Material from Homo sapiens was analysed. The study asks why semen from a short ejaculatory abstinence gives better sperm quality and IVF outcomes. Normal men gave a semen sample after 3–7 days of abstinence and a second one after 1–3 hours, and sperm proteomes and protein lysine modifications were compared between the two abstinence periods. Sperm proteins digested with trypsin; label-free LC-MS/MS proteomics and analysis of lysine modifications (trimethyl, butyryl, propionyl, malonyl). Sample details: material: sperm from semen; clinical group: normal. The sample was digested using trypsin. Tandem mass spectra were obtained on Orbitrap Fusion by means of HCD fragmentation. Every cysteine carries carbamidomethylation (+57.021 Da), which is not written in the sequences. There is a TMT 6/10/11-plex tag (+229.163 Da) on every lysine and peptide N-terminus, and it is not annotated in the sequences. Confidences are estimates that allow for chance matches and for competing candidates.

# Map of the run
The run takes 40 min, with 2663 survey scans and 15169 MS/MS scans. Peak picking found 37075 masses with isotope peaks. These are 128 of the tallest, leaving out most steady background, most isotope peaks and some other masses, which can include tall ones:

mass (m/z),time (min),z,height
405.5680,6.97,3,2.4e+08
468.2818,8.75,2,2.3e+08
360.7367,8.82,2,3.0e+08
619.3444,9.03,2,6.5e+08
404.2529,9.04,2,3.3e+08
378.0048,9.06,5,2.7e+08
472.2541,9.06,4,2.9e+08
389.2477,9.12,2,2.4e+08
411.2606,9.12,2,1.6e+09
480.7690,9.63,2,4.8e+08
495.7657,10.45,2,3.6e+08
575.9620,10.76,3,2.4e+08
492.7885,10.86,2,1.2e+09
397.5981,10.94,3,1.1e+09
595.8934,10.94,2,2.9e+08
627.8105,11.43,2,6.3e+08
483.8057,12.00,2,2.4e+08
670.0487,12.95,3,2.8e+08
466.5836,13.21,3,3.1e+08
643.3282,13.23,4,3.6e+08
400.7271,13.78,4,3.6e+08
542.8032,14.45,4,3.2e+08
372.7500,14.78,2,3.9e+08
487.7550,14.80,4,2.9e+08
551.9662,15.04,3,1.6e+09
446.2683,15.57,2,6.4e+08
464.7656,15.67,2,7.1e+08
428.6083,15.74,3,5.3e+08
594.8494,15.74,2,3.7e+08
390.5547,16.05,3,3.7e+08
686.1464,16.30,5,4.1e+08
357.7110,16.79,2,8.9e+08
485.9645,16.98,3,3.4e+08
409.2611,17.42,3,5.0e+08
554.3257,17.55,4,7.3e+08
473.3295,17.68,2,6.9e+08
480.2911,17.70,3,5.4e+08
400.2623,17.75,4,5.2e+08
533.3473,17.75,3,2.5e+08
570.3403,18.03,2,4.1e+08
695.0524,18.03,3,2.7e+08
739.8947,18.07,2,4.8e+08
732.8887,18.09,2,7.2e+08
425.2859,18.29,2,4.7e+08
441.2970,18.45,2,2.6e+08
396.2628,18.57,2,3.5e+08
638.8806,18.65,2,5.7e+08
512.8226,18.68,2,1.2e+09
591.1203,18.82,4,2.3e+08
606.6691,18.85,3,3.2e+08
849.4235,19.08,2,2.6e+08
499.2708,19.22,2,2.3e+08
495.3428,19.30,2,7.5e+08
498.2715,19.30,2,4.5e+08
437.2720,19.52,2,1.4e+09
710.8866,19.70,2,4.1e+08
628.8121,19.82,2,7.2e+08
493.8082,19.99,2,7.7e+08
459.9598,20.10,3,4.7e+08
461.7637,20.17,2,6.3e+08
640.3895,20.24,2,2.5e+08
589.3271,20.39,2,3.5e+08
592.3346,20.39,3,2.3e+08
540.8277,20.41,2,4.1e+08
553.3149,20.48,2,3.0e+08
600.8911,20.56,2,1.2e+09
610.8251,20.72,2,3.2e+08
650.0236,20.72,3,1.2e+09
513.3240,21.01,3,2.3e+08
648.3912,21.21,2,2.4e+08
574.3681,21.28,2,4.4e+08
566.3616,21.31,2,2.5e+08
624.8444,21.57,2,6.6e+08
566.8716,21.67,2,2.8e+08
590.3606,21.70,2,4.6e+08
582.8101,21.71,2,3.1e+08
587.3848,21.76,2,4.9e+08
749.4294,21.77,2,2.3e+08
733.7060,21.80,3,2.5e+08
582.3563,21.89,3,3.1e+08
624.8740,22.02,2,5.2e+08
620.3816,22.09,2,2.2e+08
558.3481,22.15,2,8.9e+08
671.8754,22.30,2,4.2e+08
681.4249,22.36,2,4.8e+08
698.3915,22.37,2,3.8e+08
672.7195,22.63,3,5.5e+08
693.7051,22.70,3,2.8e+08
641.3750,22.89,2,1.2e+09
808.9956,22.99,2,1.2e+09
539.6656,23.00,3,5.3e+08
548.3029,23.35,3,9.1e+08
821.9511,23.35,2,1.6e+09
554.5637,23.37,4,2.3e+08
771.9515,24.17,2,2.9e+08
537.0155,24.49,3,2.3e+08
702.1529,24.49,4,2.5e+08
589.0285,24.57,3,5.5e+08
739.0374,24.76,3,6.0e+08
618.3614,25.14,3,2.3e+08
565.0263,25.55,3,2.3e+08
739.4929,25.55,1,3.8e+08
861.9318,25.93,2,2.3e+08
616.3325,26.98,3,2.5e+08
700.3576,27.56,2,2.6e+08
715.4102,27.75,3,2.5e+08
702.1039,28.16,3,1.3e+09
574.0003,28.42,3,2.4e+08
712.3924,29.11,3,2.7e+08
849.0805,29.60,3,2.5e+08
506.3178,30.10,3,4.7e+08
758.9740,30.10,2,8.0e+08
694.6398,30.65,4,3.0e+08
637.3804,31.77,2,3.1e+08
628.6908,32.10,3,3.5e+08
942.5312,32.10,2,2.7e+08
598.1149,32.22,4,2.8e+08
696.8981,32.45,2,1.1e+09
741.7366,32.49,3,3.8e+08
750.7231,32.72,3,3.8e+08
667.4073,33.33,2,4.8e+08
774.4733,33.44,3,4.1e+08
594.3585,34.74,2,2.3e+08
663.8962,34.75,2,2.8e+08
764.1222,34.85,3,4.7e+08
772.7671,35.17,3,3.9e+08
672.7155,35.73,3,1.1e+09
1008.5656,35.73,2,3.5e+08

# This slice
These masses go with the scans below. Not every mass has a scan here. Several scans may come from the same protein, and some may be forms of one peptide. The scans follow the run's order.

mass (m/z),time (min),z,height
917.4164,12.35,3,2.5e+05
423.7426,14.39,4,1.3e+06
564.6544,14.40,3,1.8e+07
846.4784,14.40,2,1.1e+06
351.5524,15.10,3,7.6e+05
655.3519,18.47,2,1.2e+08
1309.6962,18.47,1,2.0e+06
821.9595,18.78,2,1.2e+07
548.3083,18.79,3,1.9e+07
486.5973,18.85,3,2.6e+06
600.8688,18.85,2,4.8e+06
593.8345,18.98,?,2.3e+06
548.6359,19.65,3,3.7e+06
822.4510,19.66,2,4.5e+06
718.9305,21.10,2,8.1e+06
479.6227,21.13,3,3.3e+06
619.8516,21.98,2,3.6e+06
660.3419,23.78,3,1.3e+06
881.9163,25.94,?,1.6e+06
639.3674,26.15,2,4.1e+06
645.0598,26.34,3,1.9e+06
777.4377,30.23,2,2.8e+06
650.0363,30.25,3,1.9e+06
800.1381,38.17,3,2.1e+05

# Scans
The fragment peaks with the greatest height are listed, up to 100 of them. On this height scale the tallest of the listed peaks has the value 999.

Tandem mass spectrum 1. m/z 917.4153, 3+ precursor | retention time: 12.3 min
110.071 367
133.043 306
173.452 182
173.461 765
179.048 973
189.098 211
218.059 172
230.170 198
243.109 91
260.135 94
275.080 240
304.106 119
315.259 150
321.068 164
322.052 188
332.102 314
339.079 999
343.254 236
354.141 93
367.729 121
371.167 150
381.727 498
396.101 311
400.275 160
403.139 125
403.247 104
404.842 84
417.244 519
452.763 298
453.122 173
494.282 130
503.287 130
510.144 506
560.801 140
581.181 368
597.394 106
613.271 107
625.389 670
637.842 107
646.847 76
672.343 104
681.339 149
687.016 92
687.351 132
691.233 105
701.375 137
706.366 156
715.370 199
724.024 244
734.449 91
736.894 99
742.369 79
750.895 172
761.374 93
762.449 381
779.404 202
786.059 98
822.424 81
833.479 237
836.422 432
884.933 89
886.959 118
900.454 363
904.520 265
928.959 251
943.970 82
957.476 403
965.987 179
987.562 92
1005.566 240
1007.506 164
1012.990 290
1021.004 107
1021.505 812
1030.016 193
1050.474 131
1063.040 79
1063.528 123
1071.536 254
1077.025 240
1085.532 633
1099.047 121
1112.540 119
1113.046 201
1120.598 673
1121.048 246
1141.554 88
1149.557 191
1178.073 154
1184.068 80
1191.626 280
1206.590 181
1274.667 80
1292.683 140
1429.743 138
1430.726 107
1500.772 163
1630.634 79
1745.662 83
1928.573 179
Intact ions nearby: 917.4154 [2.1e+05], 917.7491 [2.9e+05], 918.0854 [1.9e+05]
Peaks accounted for: 110.071 is imm. H, 133.043 is imm. C(cam), 179.048 is y1, 218.059 is GC internal, 230.170 is tag ion, 243.109 is NQ internal, 275.080 is GGC internal, 315.259 is a1, 321.068 is y2-H2O, 332.102 is GGGC internal, 339.079 is y2, 343.254 is b1, 371.167 is AGNQ internal, 381.727 is b5^2, 396.101 is y3, 400.275 is b2, 417.244 is b6^2, 452.763 is b7^2, 453.122 is y4, 494.282 is b8-H2O^2, 503.287 is b8^2, 510.144 is y5, 560.801 is b9^2, 581.181 is y6, 597.394 is a4, 625.389 is b4, 637.842 is b11-H2O^2, 646.847 is b11^2, 706.366 is b12-H2O^2, 715.370 is b12^2, 734.449 is a5, 742.369 is b13-NH3^2, 750.895 is b13^2, 762.449 is b5, 779.404 is b14^2, 833.479 is b6, 836.422 is b15^2, 900.454 is b16^2, 904.520 is b7, 928.959 is b17^2, 957.476 is b18^2, 987.562 is b8-H2O, 1005.566 is b8, 1012.990 is b19-NH3^2, 1021.505 is b19^2, 1077.025 is b20-NH3^2, 1085.532 is b20^2, 1112.540 is b21-NH3^2, 1113.046 is b21-NH3^2 iso1, 1120.598 is b9, 1121.048 is b21^2, 1149.557 is b22^2, 1178.073 is b23^2, 1191.626 is b10, 1206.590 is b24^2, 1274.667 is b11-H2O, 1292.683 is b11, 1429.743 is b12, 1500.772 is b13, 1630.634 is y17, 1745.662 is y18
Proposed sequence: IGPQHAATN[Deamidated]ATHAGNQGGQQAGGGCC
Match confidence: 99%
Protein: Ras-related protein Rab-2A (RAB2A, P61019)

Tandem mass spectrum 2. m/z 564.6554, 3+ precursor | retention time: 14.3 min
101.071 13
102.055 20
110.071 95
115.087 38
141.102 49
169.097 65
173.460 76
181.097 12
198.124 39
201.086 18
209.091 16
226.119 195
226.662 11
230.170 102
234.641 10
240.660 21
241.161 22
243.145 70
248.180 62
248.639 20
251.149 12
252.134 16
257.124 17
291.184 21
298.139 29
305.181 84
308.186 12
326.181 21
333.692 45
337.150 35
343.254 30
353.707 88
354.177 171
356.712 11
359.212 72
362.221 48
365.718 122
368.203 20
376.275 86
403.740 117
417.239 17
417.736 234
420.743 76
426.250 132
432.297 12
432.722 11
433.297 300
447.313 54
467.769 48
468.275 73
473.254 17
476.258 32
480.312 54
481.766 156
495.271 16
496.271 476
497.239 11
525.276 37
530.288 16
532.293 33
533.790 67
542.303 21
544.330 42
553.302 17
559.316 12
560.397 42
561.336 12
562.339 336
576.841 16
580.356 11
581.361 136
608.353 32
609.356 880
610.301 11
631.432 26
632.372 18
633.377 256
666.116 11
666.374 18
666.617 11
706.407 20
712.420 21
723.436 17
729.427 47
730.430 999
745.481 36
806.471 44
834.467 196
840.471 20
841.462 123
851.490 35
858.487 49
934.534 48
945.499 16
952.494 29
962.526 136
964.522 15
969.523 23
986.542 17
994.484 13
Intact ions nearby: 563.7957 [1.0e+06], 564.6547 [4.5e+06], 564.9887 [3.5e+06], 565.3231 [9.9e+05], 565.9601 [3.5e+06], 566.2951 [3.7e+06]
Peaks accounted for: 101.071 is imm. Q, 102.055 is imm. E, 110.071 is imm. H, 141.102 is PA-CO internal, 169.097 is PA internal, 198.124 is PQ-CO internal, 201.086 is AE internal, 226.119 is PQ internal, 230.170 is tag ion, 248.639 is b2^2, 251.149 is HL internal, 257.124 is QQ internal, 298.139 is PAE internal, 305.181 is b3^2, 308.186 is y4-H2O^2, 353.707 is b4^2, 354.177 is PQQ internal, 356.712 is y5-H2O^2, 359.212 is b1, 365.718 is y5^2, 376.275 is y1, 417.736 is b5^2, 420.743 is y6-H2O^2, 433.297 is y2, 468.275 is a2, 473.254 is b6-NH3^2, 476.258 is HLPQ internal, 481.766 is b6^2, 496.271 is b2, 530.288 is b7^2, 533.790 is y8-NH3^2, 542.303 is y8^2, 544.330 is y3-H2O, 562.339 is y3, 581.361 is a3, 609.356 is b3, 633.377 is y4, 706.407 is b4, 712.420 is y5-H2O, 730.430 is y5, 806.471 is a5, 834.467 is b5, 840.471 is y6-H2O, 841.462 is y6-NH3, 858.487 is y6, 934.534 is a6, 945.499 is b6-NH3, 962.526 is b6, 969.523 is y7-NH3, 986.542 is y7
Proposed sequence: EHLPQQPAEGK
Match confidence: 99%
Protein: IQ domain-containing protein N (IQCN, Q9H0B3)

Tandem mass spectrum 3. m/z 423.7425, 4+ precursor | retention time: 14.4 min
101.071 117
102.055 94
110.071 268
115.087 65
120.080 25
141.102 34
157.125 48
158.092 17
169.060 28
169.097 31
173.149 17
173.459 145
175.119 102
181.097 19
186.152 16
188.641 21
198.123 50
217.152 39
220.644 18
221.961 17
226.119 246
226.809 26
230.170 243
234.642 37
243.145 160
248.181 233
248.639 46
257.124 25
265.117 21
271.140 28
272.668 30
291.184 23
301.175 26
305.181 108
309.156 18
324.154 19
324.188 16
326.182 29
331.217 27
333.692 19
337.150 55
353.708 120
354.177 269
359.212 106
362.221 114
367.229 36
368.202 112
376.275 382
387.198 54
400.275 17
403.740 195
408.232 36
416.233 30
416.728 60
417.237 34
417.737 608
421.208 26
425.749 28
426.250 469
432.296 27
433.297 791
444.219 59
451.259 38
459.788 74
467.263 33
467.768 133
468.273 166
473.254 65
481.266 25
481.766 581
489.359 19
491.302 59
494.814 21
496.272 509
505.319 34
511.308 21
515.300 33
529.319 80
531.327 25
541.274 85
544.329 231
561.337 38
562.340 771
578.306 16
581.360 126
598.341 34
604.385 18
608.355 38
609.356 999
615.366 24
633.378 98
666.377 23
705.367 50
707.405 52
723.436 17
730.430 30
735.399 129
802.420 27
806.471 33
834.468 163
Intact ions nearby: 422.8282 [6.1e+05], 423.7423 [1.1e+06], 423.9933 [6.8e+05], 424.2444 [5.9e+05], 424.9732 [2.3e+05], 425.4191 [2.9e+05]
The same neutral mass as scan 2, at another charge and at about the same time. Shared peaks include scan 2's b5, b5^2, b6^2, y1, y2, y3, y4 and y5.
Peaks accounted for: 101.071 is imm. Q, 102.055 is imm. E, 110.071 is imm. H, 141.102 is PA-CO internal, 169.097 is PA internal, 188.641 is y1^2, 198.123 is PQ-CO internal, 217.152 is y2^2, 226.119 is PQ internal, 230.170 is tag ion, 248.639 is b2^2, 257.124 is QQ internal, 272.668 is y3-H2O^2, 305.181 is b3^2, 331.217 is a1, 353.708 is b4^2, 354.177 is PQQ internal, 359.212 is b1, 376.275 is y1, 417.737 is b5^2, 433.297 is y2, 467.263 is LPQQ internal, 468.273 is a2, 473.254 is b6-NH3^2, 481.766 is b6^2, 496.272 is b2, 544.329 is y3-H2O, 562.340 is y3, 581.360 is a3, 609.356 is b3, 615.366 is y4-H2O, 633.378 is y4, 730.430 is y5, 806.471 is a5, 834.468 is b5
Proposed sequence: EHLPQQPAEGK
Match confidence: 99%
Protein: IQ domain-containing protein N (IQCN, Q9H0B3)

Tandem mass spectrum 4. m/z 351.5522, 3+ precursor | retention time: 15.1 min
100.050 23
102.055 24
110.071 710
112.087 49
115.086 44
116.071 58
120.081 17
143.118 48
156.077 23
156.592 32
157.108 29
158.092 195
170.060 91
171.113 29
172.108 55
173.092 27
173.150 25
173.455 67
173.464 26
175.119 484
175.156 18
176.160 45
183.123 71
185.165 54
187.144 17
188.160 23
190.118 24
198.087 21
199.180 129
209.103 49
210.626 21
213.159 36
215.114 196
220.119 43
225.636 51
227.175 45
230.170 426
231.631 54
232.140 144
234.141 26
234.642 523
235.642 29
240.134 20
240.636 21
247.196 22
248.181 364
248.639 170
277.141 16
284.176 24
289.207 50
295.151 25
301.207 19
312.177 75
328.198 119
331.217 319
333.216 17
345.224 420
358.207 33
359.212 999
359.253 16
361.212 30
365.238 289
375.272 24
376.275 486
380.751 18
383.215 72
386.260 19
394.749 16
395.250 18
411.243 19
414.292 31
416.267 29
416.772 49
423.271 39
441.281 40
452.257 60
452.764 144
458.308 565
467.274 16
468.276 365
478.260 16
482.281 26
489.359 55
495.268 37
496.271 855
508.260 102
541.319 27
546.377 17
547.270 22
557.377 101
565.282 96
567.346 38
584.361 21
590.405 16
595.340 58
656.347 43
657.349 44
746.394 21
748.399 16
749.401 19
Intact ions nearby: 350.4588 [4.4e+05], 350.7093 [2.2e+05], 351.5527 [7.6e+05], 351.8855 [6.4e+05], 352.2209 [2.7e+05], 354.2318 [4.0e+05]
Peaks accounted for: 102.055 is imm. E, 110.071 is imm. H, 112.087 is imm. R-NH3, 143.118 is LG-CO internal, 157.108 is y1-H2O, 158.092 is y1-NH3, 171.113 is LG internal, 175.119 is y1, 185.165 is VL-CO internal, 199.180 is LL-CO internal, 213.159 is VL internal, 215.114 is y2-NH3, 227.175 is LL internal, 230.170 is tag ion, 232.140 is y2, 248.639 is b2^2, 328.198 is y3-NH3, 331.217 is a1, 345.224 is y3, 359.212 is b1, 441.281 is y4-NH3, 458.308 is y4, 468.276 is a2, 478.260 is b2-H2O, 496.271 is b2, 557.377 is y5, 567.346 is a3, 595.340 is b3
Proposed sequence: EHVLLGR
Match confidence: 99%
Protein: Rho guanine nucleotide exchange factor 40 (ARHGEF40, Q8TER5)

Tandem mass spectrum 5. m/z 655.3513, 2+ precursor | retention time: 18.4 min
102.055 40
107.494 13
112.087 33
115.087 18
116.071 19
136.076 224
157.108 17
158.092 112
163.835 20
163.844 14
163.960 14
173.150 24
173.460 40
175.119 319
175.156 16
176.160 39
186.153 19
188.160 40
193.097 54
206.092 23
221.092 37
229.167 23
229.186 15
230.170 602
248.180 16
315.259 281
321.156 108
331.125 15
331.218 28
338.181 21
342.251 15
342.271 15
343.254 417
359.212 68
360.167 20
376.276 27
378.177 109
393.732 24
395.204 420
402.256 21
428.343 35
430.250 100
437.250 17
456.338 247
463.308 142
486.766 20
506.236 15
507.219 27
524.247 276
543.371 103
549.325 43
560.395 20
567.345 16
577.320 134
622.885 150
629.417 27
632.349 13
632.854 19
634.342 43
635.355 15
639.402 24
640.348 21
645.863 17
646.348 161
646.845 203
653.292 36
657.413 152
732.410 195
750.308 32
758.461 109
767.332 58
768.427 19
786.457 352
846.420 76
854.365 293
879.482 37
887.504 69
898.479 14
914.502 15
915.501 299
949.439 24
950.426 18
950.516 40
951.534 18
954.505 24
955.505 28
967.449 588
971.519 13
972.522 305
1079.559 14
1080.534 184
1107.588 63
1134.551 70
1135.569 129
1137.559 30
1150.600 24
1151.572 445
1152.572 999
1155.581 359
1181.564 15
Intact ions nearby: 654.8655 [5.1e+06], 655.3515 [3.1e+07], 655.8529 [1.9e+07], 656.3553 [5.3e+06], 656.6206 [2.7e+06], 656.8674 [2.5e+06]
Peaks accounted for: 102.055 is imm. E, 112.087 is imm. R-NH3, 136.076 is imm. Y, 157.108 is y1-H2O, 158.092 is y1-NH3, 175.119 is y1, 193.097 is GY-CO internal, 221.092 is GY internal, 230.170 is tag ion, 315.259 is a1, 321.156 is y2-NH3, 331.125 is SNE internal, 338.181 is y2, 343.254 is b1, 378.177 is y3-NH3, 395.204 is y3, 428.343 is a2, 456.338 is b2, 506.236 is y4-H2O, 507.219 is y4-NH3, 524.247 is y4, 543.371 is b3, 629.417 is a4, 639.402 is b4-H2O, 646.348 is parent-H2O^2, 646.845 is parent-H2O^2 iso1, 653.292 is y5, 657.413 is b4, 750.308 is y6-NH3, 758.461 is a5, 767.332 is y6, 786.457 is b5, 854.365 is y7, 887.504 is a6, 898.479 is b6-NH3, 915.501 is b6, 949.439 is y8-H2O, 950.426 is y8-NH3, 954.505 is b7-H2O, 955.505 is b7-H2O iso1, 967.449 is y8, 972.522 is b7
Proposed sequence: IISNEEGYR
Match confidence: 99%
Protein: Dipeptidyl peptidase 4 (DPP4, P27487)

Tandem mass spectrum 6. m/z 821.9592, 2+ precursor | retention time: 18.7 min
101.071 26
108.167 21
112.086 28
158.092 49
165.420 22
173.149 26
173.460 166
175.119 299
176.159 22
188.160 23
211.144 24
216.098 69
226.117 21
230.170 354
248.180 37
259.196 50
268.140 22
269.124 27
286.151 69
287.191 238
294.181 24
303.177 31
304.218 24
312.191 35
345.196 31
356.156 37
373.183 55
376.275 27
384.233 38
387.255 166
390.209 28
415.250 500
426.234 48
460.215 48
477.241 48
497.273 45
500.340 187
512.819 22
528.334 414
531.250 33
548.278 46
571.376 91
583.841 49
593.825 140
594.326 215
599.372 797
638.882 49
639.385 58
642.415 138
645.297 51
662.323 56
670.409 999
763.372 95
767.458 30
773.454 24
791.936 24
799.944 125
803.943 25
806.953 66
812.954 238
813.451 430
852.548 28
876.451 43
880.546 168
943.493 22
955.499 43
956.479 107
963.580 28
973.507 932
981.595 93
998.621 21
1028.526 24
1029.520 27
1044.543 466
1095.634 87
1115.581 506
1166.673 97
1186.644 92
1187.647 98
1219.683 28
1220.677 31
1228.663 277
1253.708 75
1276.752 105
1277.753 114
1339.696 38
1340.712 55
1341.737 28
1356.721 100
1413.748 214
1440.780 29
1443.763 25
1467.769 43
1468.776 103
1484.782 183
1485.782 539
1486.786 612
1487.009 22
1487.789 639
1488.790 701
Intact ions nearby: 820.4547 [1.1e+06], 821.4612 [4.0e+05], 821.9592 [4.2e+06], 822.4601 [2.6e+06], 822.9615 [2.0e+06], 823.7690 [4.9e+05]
Peaks accounted for: 101.071 is imm. Q, 112.086 is imm. R-NH3, 158.092 is y1-NH3, 175.119 is y1, 211.144 is PL internal, 216.098 is TN internal, 230.170 is tag ion, 259.196 is a1, 286.151 is y2-NH3, 287.191 is b1, 294.181 is PLT-H2O internal, 303.177 is y2, 312.191 is PLT internal, 373.183 is y3-NH3, 387.255 is a2, 390.209 is y3, 415.250 is b2, 426.234 is PLTN internal, 460.215 is y4-NH3, 477.241 is y4, 497.273 is PLTNA internal, 500.340 is a3, 528.334 is b3, 531.250 is y5-NH3, 548.278 is y5, 571.376 is a4, 599.372 is b4, 642.415 is a5, 645.297 is y6-NH3, 662.323 is y6, 670.409 is b5, 763.372 is y7, 767.458 is b6, 812.954 is parent-H2O^2, 813.451 is parent-NH3^2, 852.548 is a7, 876.451 is y8, 880.546 is b7, 955.499 is y9-H2O, 956.479 is y9-NH3, 963.580 is b8-H2O, 973.507 is y9, 981.595 is b8, 1044.543 is y10, 1095.634 is b9, 1115.581 is y11, 1166.673 is b10, 1228.663 is y12, 1253.708 is b11, 1339.696 is y13-NH3, 1356.721 is y13
Proposed sequence: GQLAAPLTNASSQR
Match confidence: 99%
Protein: IQ domain-containing protein N (IQCN, Q9H0B3)

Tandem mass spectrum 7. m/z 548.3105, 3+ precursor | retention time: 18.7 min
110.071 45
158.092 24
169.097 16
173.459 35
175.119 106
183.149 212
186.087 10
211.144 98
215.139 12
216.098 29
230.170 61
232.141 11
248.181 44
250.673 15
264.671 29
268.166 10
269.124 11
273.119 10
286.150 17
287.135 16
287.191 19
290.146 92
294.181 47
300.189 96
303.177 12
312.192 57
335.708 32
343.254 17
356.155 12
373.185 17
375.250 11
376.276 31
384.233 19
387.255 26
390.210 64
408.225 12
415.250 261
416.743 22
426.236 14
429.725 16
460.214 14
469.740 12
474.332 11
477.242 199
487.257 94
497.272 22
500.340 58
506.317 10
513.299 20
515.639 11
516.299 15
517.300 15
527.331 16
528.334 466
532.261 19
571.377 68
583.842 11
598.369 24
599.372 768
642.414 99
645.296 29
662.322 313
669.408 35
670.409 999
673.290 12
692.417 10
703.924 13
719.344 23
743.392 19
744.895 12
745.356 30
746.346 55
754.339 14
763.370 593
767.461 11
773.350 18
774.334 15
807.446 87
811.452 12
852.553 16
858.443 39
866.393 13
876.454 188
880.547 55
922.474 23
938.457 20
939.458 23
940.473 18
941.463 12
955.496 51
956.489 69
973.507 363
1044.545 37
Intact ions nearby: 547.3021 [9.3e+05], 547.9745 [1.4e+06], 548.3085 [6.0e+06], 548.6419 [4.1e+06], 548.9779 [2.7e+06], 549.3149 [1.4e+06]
Same neutral mass as scan 6, at another charge and at about the same time. Recurring here: scan 6's y2, y3, y4, y6, y7, y8, y9 and y10.
Peaks accounted for: 158.092 is y1-NH3, 169.097 is AP internal, 175.119 is y1, 183.149 is PL-CO internal, 186.087 is NA internal, 211.144 is PL internal, 215.139 is LT internal, 216.098 is TN internal, 230.170 is tag ion, 269.124 is TNA-H2O internal, 273.119 is NAS internal, 286.150 is y2-NH3, 287.135 is TNA internal, 287.191 is b1, 294.181 is PLT-H2O internal, 303.177 is y2, 312.192 is PLT internal, 373.185 is y3-NH3, 387.255 is a2, 390.210 is y3, 415.250 is b2, 426.236 is PLTN internal, 429.725 is y8-H2O^2, 460.214 is y4-NH3, 477.242 is y4, 487.257 is y9^2, 497.272 is PLTNA internal, 500.340 is a3, 528.334 is b3, 571.377 is a4, 599.372 is b4, 642.414 is a5, 645.296 is y6-NH3, 662.322 is y6, 670.409 is b5, 745.356 is y7-H2O, 746.346 is y7-NH3, 763.370 is y7, 767.461 is b6, 852.553 is a7, 858.443 is y8-H2O, 876.454 is y8, 880.547 is b7, 955.496 is y9-H2O, 973.507 is y9, 1044.545 is y10
Proposed sequence: GQLAAPLTNASSQR
Match confidence: 99%
Protein: IQ domain-containing protein N (IQCN, Q9H0B3)

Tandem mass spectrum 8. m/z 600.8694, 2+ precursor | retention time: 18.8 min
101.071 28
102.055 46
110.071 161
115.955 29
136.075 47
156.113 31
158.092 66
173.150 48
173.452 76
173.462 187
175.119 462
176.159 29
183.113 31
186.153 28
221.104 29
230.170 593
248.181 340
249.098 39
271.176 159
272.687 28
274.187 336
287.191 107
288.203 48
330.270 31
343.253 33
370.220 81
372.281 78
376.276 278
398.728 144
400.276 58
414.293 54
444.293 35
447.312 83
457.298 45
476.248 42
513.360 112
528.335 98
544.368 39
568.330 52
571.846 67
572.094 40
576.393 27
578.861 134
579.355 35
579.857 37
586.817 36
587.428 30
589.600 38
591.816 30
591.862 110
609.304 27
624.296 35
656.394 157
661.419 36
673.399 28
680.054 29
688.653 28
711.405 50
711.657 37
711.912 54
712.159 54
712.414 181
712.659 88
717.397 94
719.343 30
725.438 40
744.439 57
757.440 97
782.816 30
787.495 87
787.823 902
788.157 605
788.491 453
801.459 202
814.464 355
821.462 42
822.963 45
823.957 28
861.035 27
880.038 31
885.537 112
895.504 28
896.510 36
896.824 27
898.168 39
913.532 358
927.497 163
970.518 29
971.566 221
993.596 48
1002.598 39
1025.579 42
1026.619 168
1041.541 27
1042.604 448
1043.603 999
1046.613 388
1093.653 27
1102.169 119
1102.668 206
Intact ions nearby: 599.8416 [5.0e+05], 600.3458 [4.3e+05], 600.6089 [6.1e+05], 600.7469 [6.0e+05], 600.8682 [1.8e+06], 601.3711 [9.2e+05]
Peaks accounted for: 101.071 is imm. Q, 158.092 is y1-NH3, 175.119 is y1, 230.170 is tag ion, 271.176 is y2-NH3, 287.191 is b1, 288.203 is y2, 372.281 is a2, 400.276 is b2, 444.293 is y4, 457.298 is b3, 528.335 is b4, 591.862 is parent-H2O^2, 656.394 is b5, 673.399 is y6, 744.439 is y7, 757.440 is b6, 801.459 is y8, 814.464 is b7, 885.537 is a8, 896.510 is b8-NH3, 913.532 is b8, 1026.619 is b9
Proposed sequence: GLGAQTGVLR
Match confidence: 99%
Protein: Disco-interacting protein 2 homolog A (DIP2A, Q14689)

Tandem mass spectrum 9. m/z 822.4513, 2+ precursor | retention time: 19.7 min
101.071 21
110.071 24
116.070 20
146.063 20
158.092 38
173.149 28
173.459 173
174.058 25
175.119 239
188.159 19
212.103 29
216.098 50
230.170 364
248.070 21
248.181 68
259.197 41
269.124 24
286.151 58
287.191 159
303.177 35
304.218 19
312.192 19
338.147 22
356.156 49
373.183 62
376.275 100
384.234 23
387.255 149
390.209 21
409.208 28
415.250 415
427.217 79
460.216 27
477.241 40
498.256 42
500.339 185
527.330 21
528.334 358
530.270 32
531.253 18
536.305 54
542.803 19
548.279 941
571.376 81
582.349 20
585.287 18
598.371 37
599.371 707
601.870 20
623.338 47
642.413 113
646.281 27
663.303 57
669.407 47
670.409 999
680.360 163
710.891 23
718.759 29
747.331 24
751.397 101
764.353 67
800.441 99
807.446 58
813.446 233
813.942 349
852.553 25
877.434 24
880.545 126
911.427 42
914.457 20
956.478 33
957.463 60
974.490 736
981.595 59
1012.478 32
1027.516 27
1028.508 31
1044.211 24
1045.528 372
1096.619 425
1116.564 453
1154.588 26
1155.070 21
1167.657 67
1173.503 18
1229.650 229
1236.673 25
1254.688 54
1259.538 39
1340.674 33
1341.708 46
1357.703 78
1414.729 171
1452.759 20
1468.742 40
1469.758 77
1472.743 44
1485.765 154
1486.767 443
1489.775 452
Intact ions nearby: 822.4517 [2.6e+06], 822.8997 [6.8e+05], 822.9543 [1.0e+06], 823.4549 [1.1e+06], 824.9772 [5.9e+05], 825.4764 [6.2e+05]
Compared with scan 7, this peptide measures about 0.98 Da heavier. Recurring here: scan 7's b3, b4, b5, b7, y1, y2, y3 and y4. Moved by the same mass: that scan's y6 to 663.303, y7 to 764.353, y8 to 877.434, y9 to 974.490, y10 to 1045.528.
Peaks accounted for: 101.071 is imm. Q, 158.092 is y1-NH3, 175.119 is y1, 216.098 is SQ internal, 230.170 is tag ion, 259.197 is a1, 286.151 is y2-NH3, 287.191 is b1, 303.177 is y2, 312.192 is PLT internal, 373.183 is y3-NH3, 387.255 is a2, 390.209 is y3, 415.250 is b2, 427.217 is PLTN[Deamidated] internal, 460.216 is y4-NH3, 477.241 is y4, 498.256 is PLTN[Deamidated]A internal, 500.339 is a3, 528.334 is b3, 530.270 is y5-H2O, 531.253 is y5-NH3, 548.279 is y5, 571.376 is a4, 582.349 is b4-NH3, 585.287 is PLTN[Deamidated]AS internal, 599.371 is b4, 642.413 is a5, 646.281 is y6-NH3, 663.303 is y6, 670.409 is b5, 747.331 is y7-NH3, 764.353 is y7, 813.446 is parent-H2O^2, 813.942 is parent-NH3^2, 852.553 is a7, 877.434 is y8, 880.545 is b7, 956.478 is y9-H2O, 957.463 is y9-NH3, 974.490 is y9, 981.595 is b8, 1027.516 is y10-H2O, 1028.508 is y10-NH3, 1045.528 is y10, 1096.619 is b9, 1116.564 is y11, 1167.657 is b10, 1229.650 is y12, 1236.673 is b11-H2O, 1254.688 is b11, 1340.674 is y13-NH3, 1357.703 is y13, 1452.759 is b13-NH3
Proposed sequence: GQLAAPLTN[Deamidated]ASSQR
Match confidence: 99%
Protein: IQ domain-containing protein N (IQCN, Q9H0B3)

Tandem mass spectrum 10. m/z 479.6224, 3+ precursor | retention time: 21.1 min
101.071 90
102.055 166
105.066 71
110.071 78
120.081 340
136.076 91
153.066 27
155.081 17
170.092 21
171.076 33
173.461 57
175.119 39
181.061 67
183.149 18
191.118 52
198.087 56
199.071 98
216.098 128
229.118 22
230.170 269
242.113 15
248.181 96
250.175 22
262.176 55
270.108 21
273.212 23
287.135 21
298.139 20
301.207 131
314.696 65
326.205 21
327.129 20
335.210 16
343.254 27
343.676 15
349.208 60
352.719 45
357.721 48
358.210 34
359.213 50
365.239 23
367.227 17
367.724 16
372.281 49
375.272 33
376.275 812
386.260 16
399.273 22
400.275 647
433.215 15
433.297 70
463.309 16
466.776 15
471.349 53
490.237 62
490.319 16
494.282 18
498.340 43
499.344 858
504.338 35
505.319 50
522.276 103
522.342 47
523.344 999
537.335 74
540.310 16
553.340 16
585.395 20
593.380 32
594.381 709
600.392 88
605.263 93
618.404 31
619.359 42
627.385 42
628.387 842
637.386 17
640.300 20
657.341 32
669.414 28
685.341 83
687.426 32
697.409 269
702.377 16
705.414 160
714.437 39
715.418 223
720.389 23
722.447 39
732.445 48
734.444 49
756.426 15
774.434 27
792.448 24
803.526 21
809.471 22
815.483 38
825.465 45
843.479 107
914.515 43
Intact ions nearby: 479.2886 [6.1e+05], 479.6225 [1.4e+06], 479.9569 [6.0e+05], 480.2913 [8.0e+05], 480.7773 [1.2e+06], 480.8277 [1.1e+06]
Peaks accounted for: 101.071 is imm. Q, 102.055 is imm. E, 120.081 is imm. F, 198.087 is SQ-H2O internal, 216.098 is SQ internal, 229.118 is VE internal, 230.170 is tag ion, 262.176 is y2^2, 273.212 is a1, 287.135 is SQA internal, 301.207 is b1, 372.281 is a2, 376.275 is y1, 400.275 is b2, 471.349 is a3, 499.344 is b3, 523.344 is y2, 594.381 is y3, 600.392 is a4, 628.387 is b4, 687.426 is a5, 697.409 is b5-H2O, 705.414 is y4-NH3, 715.418 is b5, 792.448 is y5-NH3, 809.471 is y5, 815.483 is a6, 825.465 is b6-H2O, 843.479 is b6, 914.515 is b7
Proposed sequence: AVVESQAFK
Match confidence: 99%
Protein: IQ domain-containing protein N (IQCN, Q9H0B3)

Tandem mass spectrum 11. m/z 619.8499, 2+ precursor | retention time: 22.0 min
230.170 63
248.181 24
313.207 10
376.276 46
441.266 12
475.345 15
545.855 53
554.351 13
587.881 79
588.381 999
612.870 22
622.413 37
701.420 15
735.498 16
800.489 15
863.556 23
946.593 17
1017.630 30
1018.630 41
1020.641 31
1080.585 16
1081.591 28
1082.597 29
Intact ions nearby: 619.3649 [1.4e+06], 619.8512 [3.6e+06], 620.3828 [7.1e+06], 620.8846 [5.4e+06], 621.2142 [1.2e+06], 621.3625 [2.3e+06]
Peaks accounted for: 230.170 is tag ion, 376.276 is y1
Proposed sequence: ASSMWAK
Match confidence: 60%
Protein: Cilia- and flagella-associated protein 100 (CFAP100, Q494V2), if the peptide is right

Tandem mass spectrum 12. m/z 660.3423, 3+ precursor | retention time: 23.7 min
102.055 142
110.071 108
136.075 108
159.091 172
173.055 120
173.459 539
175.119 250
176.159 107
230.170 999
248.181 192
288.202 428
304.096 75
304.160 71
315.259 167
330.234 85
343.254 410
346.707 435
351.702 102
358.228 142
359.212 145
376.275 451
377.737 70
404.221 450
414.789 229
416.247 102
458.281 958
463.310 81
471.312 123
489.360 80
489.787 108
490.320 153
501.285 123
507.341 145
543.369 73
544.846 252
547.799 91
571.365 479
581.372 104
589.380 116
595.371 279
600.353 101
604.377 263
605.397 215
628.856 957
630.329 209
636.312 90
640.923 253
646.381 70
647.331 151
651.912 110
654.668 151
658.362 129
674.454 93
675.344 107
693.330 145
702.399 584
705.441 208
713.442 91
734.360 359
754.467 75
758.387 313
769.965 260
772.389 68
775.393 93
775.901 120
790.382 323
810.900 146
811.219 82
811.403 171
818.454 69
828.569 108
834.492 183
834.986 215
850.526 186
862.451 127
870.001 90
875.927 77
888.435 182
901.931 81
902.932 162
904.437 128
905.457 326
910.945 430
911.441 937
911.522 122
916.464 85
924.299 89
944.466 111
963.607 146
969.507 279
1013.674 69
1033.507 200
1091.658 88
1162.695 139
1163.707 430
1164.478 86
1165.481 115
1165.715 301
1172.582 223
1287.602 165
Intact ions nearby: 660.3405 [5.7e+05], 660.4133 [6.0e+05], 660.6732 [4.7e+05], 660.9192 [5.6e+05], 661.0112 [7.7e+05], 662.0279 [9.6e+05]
Peaks accounted for: 102.055 is imm. E, 159.091 is imm. W, 175.119 is y1, 230.170 is tag ion, 346.707 is y3^2, 359.212 is b1, 404.221 is y4^2, 501.285 is b3, 630.329 is b4, 654.668 is parent-NH3^3, 675.344 is y8^2, 758.387 is b5, 810.900 is y11^2, 811.403 is y11^2 iso1, 944.466 is b6, 1172.582 is b8, 1287.602 is b9
Proposed sequence: EAAEQWLDDCKR
Match confidence: 99%
Protein: Protein furry homolog-like (FRYL, O94915)

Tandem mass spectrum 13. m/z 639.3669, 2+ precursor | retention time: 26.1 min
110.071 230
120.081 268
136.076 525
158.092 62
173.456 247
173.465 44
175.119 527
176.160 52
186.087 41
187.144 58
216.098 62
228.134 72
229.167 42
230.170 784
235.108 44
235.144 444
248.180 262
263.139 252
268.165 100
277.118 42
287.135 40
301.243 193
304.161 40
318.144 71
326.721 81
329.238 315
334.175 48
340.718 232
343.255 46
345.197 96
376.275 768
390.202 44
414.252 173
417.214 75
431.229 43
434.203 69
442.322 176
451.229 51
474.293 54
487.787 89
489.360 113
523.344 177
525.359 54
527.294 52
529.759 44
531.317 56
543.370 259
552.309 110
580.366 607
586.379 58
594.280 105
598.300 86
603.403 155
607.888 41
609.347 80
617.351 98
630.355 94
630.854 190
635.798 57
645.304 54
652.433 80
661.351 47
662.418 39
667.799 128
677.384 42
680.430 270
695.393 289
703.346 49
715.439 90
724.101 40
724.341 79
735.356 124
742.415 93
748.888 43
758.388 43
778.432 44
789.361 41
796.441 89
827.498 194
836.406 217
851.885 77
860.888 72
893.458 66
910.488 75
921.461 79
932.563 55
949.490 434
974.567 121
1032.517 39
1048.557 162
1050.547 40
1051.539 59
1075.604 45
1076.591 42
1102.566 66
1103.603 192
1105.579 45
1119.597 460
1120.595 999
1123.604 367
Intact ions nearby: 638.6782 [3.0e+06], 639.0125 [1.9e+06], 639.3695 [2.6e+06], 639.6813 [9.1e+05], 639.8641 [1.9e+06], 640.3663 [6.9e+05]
Peaks accounted for: 110.071 is imm. H, 120.081 is imm. F, 158.092 is y1-NH3, 175.119 is y1, 230.170 is tag ion, 287.135 is y2-NH3, 301.243 is a1, 304.161 is y2, 329.238 is b1, 340.718 is b4^2, 414.252 is b5^2, 434.203 is y3-NH3, 442.322 is b2, 451.229 is y3, 487.787 is b6^2, 525.359 is b3-H2O, 543.370 is b3, 552.309 is b7^2, 598.300 is y4, 630.355 is parent-H2O^2, 630.854 is parent-NH3^2, 652.433 is a4, 662.418 is b4-H2O, 680.430 is b4, 735.356 is y5, 827.498 is b5, 836.406 is y6, 949.490 is y7, 974.567 is b6, 1103.603 is b7
Proposed sequence: VLTHFFER
Match confidence: 99%
Protein: Xaa-Arg dipeptidase (PM20D2, Q8IYS1)

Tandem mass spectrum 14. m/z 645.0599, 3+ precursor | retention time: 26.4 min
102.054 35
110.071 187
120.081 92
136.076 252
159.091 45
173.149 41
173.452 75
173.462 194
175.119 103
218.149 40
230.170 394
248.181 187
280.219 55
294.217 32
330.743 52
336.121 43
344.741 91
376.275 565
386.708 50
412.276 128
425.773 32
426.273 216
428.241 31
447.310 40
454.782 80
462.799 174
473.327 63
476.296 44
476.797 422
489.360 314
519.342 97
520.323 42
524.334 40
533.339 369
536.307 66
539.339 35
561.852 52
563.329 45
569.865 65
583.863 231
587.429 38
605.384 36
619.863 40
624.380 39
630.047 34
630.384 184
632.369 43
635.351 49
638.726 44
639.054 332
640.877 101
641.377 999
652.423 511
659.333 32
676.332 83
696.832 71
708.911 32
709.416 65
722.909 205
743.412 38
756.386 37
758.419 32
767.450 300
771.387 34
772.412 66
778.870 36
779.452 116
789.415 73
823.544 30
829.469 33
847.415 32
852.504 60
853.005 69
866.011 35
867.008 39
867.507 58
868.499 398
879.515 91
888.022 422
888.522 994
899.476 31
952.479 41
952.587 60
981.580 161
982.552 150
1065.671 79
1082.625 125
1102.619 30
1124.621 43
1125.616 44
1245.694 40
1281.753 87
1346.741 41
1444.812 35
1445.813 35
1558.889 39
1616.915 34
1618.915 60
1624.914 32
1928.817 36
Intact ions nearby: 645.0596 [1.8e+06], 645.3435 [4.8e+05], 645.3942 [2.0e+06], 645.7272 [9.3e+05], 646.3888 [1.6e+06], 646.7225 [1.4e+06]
Peaks accounted for: 136.076 is imm. Y, 230.170 is tag ion, 294.217 is b1^2, 344.741 is b2^2, 376.275 is y1, 426.273 is b3^2, 476.797 is b4^2, 489.360 is y2, 524.334 is b5-H2O^2, 533.339 is b5^2, 583.863 is b6^2, 587.429 is b1, 632.369 is b7-H2O^2, 639.054 is parent-H2O^3, 641.377 is b7^2, 652.423 is y3, 722.909 is b8^2, 767.450 is y4, 779.452 is b9^2, 823.544 is a3, 868.499 is y5, 952.587 is b4, 981.580 is y6, 1065.671 is b5, 1082.625 is y7, 1245.694 is y8, 1281.753 is b7, 1346.741 is y9, 1444.812 is b8, 1445.813 is b8 iso1
Proposed sequence: KTYTLTDYLK
Match confidence: 99%
Protein: Dipeptidyl peptidase 4 (DPP4, P27487)

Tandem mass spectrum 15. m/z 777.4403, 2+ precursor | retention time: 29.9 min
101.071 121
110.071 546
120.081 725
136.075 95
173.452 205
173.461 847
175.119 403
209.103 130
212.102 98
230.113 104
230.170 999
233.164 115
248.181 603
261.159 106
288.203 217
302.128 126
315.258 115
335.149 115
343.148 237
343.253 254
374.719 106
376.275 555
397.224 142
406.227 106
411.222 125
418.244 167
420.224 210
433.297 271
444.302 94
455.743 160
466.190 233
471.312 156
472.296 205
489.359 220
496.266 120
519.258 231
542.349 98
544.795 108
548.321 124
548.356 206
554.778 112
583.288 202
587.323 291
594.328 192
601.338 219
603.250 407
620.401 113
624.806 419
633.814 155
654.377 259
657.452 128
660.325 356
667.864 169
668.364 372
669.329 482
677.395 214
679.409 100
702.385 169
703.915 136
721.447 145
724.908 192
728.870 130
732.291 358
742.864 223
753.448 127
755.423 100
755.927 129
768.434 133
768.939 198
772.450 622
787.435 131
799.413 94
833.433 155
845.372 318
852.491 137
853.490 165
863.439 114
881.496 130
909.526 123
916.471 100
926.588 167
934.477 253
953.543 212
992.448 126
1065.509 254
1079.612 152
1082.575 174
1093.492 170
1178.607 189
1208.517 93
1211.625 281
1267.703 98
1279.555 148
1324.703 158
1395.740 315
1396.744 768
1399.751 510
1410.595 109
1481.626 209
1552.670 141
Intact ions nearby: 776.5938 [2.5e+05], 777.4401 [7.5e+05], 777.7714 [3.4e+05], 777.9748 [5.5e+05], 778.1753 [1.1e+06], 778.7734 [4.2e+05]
Peaks accounted for: 230.170 is tag ion, 315.258 is a1, 343.253 is b1, 376.275 is y1, 444.302 is a2, 472.296 is b2, 489.359 is y2, 601.338 is b3, 620.401 is y3, 702.385 is b4, 721.447 is y4, 768.434 is parent-H2O^2, 768.939 is parent-H2O^2 iso1, 833.433 is b5, 852.491 is y5, 916.471 is b6-H2O, 934.477 is b6, 953.543 is y6, 1065.509 is b7, 1082.575 is y7, 1178.607 is b8, 1211.625 is y8
Proposed sequence: LEETMTMLK
Match confidence: 99%
Protein: Glucoside xylosyltransferase 1 (GXYLT1, Q4G148)

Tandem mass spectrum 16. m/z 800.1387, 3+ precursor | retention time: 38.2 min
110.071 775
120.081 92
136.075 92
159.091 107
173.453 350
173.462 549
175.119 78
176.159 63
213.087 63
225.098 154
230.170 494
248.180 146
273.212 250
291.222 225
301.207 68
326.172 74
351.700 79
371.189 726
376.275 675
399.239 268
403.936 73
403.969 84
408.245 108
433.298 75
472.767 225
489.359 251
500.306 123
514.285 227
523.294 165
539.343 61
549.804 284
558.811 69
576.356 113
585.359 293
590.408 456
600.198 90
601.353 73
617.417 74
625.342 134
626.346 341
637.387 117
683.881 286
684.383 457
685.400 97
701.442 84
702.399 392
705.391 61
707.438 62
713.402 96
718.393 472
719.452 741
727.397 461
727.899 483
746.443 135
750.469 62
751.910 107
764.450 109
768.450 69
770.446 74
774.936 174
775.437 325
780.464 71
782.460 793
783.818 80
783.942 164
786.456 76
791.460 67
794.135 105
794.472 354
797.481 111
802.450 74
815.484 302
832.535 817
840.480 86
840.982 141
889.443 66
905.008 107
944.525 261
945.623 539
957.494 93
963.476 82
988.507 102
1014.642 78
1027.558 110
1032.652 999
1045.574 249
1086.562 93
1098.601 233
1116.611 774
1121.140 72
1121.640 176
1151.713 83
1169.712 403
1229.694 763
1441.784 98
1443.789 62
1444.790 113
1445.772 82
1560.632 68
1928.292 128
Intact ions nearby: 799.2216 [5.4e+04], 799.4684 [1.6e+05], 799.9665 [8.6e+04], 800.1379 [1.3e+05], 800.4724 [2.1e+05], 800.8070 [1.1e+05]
Peaks accounted for: 110.071 is imm. H, 225.098 is HS internal, 230.170 is tag ion, 273.212 is a1, 301.207 is b1, 376.275 is y1, 489.359 is y2, 500.306 is b3, 576.356 is y8-H2O^2, 585.359 is y8^2, 590.408 is y3, 601.353 is b4, 683.881 is b11^2, 684.383 is b5-H2O, 701.442 is y4-H2O, 702.399 is b5, 718.393 is b12-H2O^2, 719.452 is y4, 727.397 is b12^2, 727.899 is b12^2 iso1, 774.936 is b13-H2O^2, 775.437 is b13-H2O^2 iso1, 783.942 is b13^2, 794.135 is parent-H2O^3, 815.484 is b6, 832.535 is y5, 840.480 is b14^2, 840.982 is b14^2 iso1, 905.008 is b15^2, 944.525 is b7, 945.623 is y6, 1014.642 is y7-H2O, 1027.558 is b8-H2O, 1032.652 is y7, 1045.574 is b8, 1098.601 is b9-H2O, 1116.611 is b9, 1169.712 is y8, 1229.694 is b10
Proposed sequence: AAQTTIETAIHSLIETLK
Match confidence: 99%
Protein: Protein furry homolog-like (FRYL, O94915)

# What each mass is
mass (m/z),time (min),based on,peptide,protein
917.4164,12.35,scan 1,IGPQHAATN[Deamidated]ATHAGNQGGQQAGGGCC,RAB2A
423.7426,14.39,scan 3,EHLPQQPAEGK,IQCN
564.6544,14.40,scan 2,EHLPQQPAEGK,IQCN
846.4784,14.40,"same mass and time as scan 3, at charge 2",EHLPQQPAEGK,IQCN
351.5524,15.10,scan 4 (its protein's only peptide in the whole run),EHVLLGR,ARHGEF40 (rests on one peptide)
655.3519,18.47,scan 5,IISNEEGYR,DPP4
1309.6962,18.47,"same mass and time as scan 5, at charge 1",IISNEEGYR,DPP4
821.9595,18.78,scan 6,GQLAAPLTNASSQR,IQCN
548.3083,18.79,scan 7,GQLAAPLTNASSQR,IQCN
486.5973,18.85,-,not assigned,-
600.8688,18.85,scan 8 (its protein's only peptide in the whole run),GLGAQTGVLR,DIP2A (rests on one peptide)
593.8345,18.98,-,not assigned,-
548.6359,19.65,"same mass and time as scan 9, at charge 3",GQLAAPLTN[Deamidated]ASSQR,IQCN
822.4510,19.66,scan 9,GQLAAPLTN[Deamidated]ASSQR,IQCN
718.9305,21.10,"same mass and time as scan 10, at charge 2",AVVESQAFK,IQCN
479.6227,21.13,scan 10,AVVESQAFK,IQCN
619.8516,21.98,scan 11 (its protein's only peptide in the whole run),ASSMWAK (uncertain),"CFAP100, if the peptide is right (rests on one peptide)"
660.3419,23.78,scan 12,EAAEQWLDDCKR,FRYL
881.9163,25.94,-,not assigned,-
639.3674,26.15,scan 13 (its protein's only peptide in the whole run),VLTHFFER,PM20D2 (rests on one peptide)
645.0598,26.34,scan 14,KTYTLTDYLK,DPP4
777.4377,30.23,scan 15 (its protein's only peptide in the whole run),LEETMTMLK,GXYLT1 (rests on one peptide)
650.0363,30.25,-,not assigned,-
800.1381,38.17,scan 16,AAQTTIETAIHSLIETLK,FRYL

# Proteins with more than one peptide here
- Scans 2, 3, 6, 7, 9 and 10: 3 peptides of IQ domain-containing protein N (IQCN, Q9H0B3). These scans cover residues 63-73, 84-92 and 660-673 of its 1180 residues.
- Scans 5 and 14: 2 peptides of Dipeptidyl peptidase 4 (DPP4, P27487). These scans cover residues 41-50 and 374-382 of its 766 residues.
- Scans 12 and 16: 2 peptides of Protein furry homolog-like (FRYL, O94915). These scans cover residues 2794-2805 and 2896-2913 of its 3013 residues.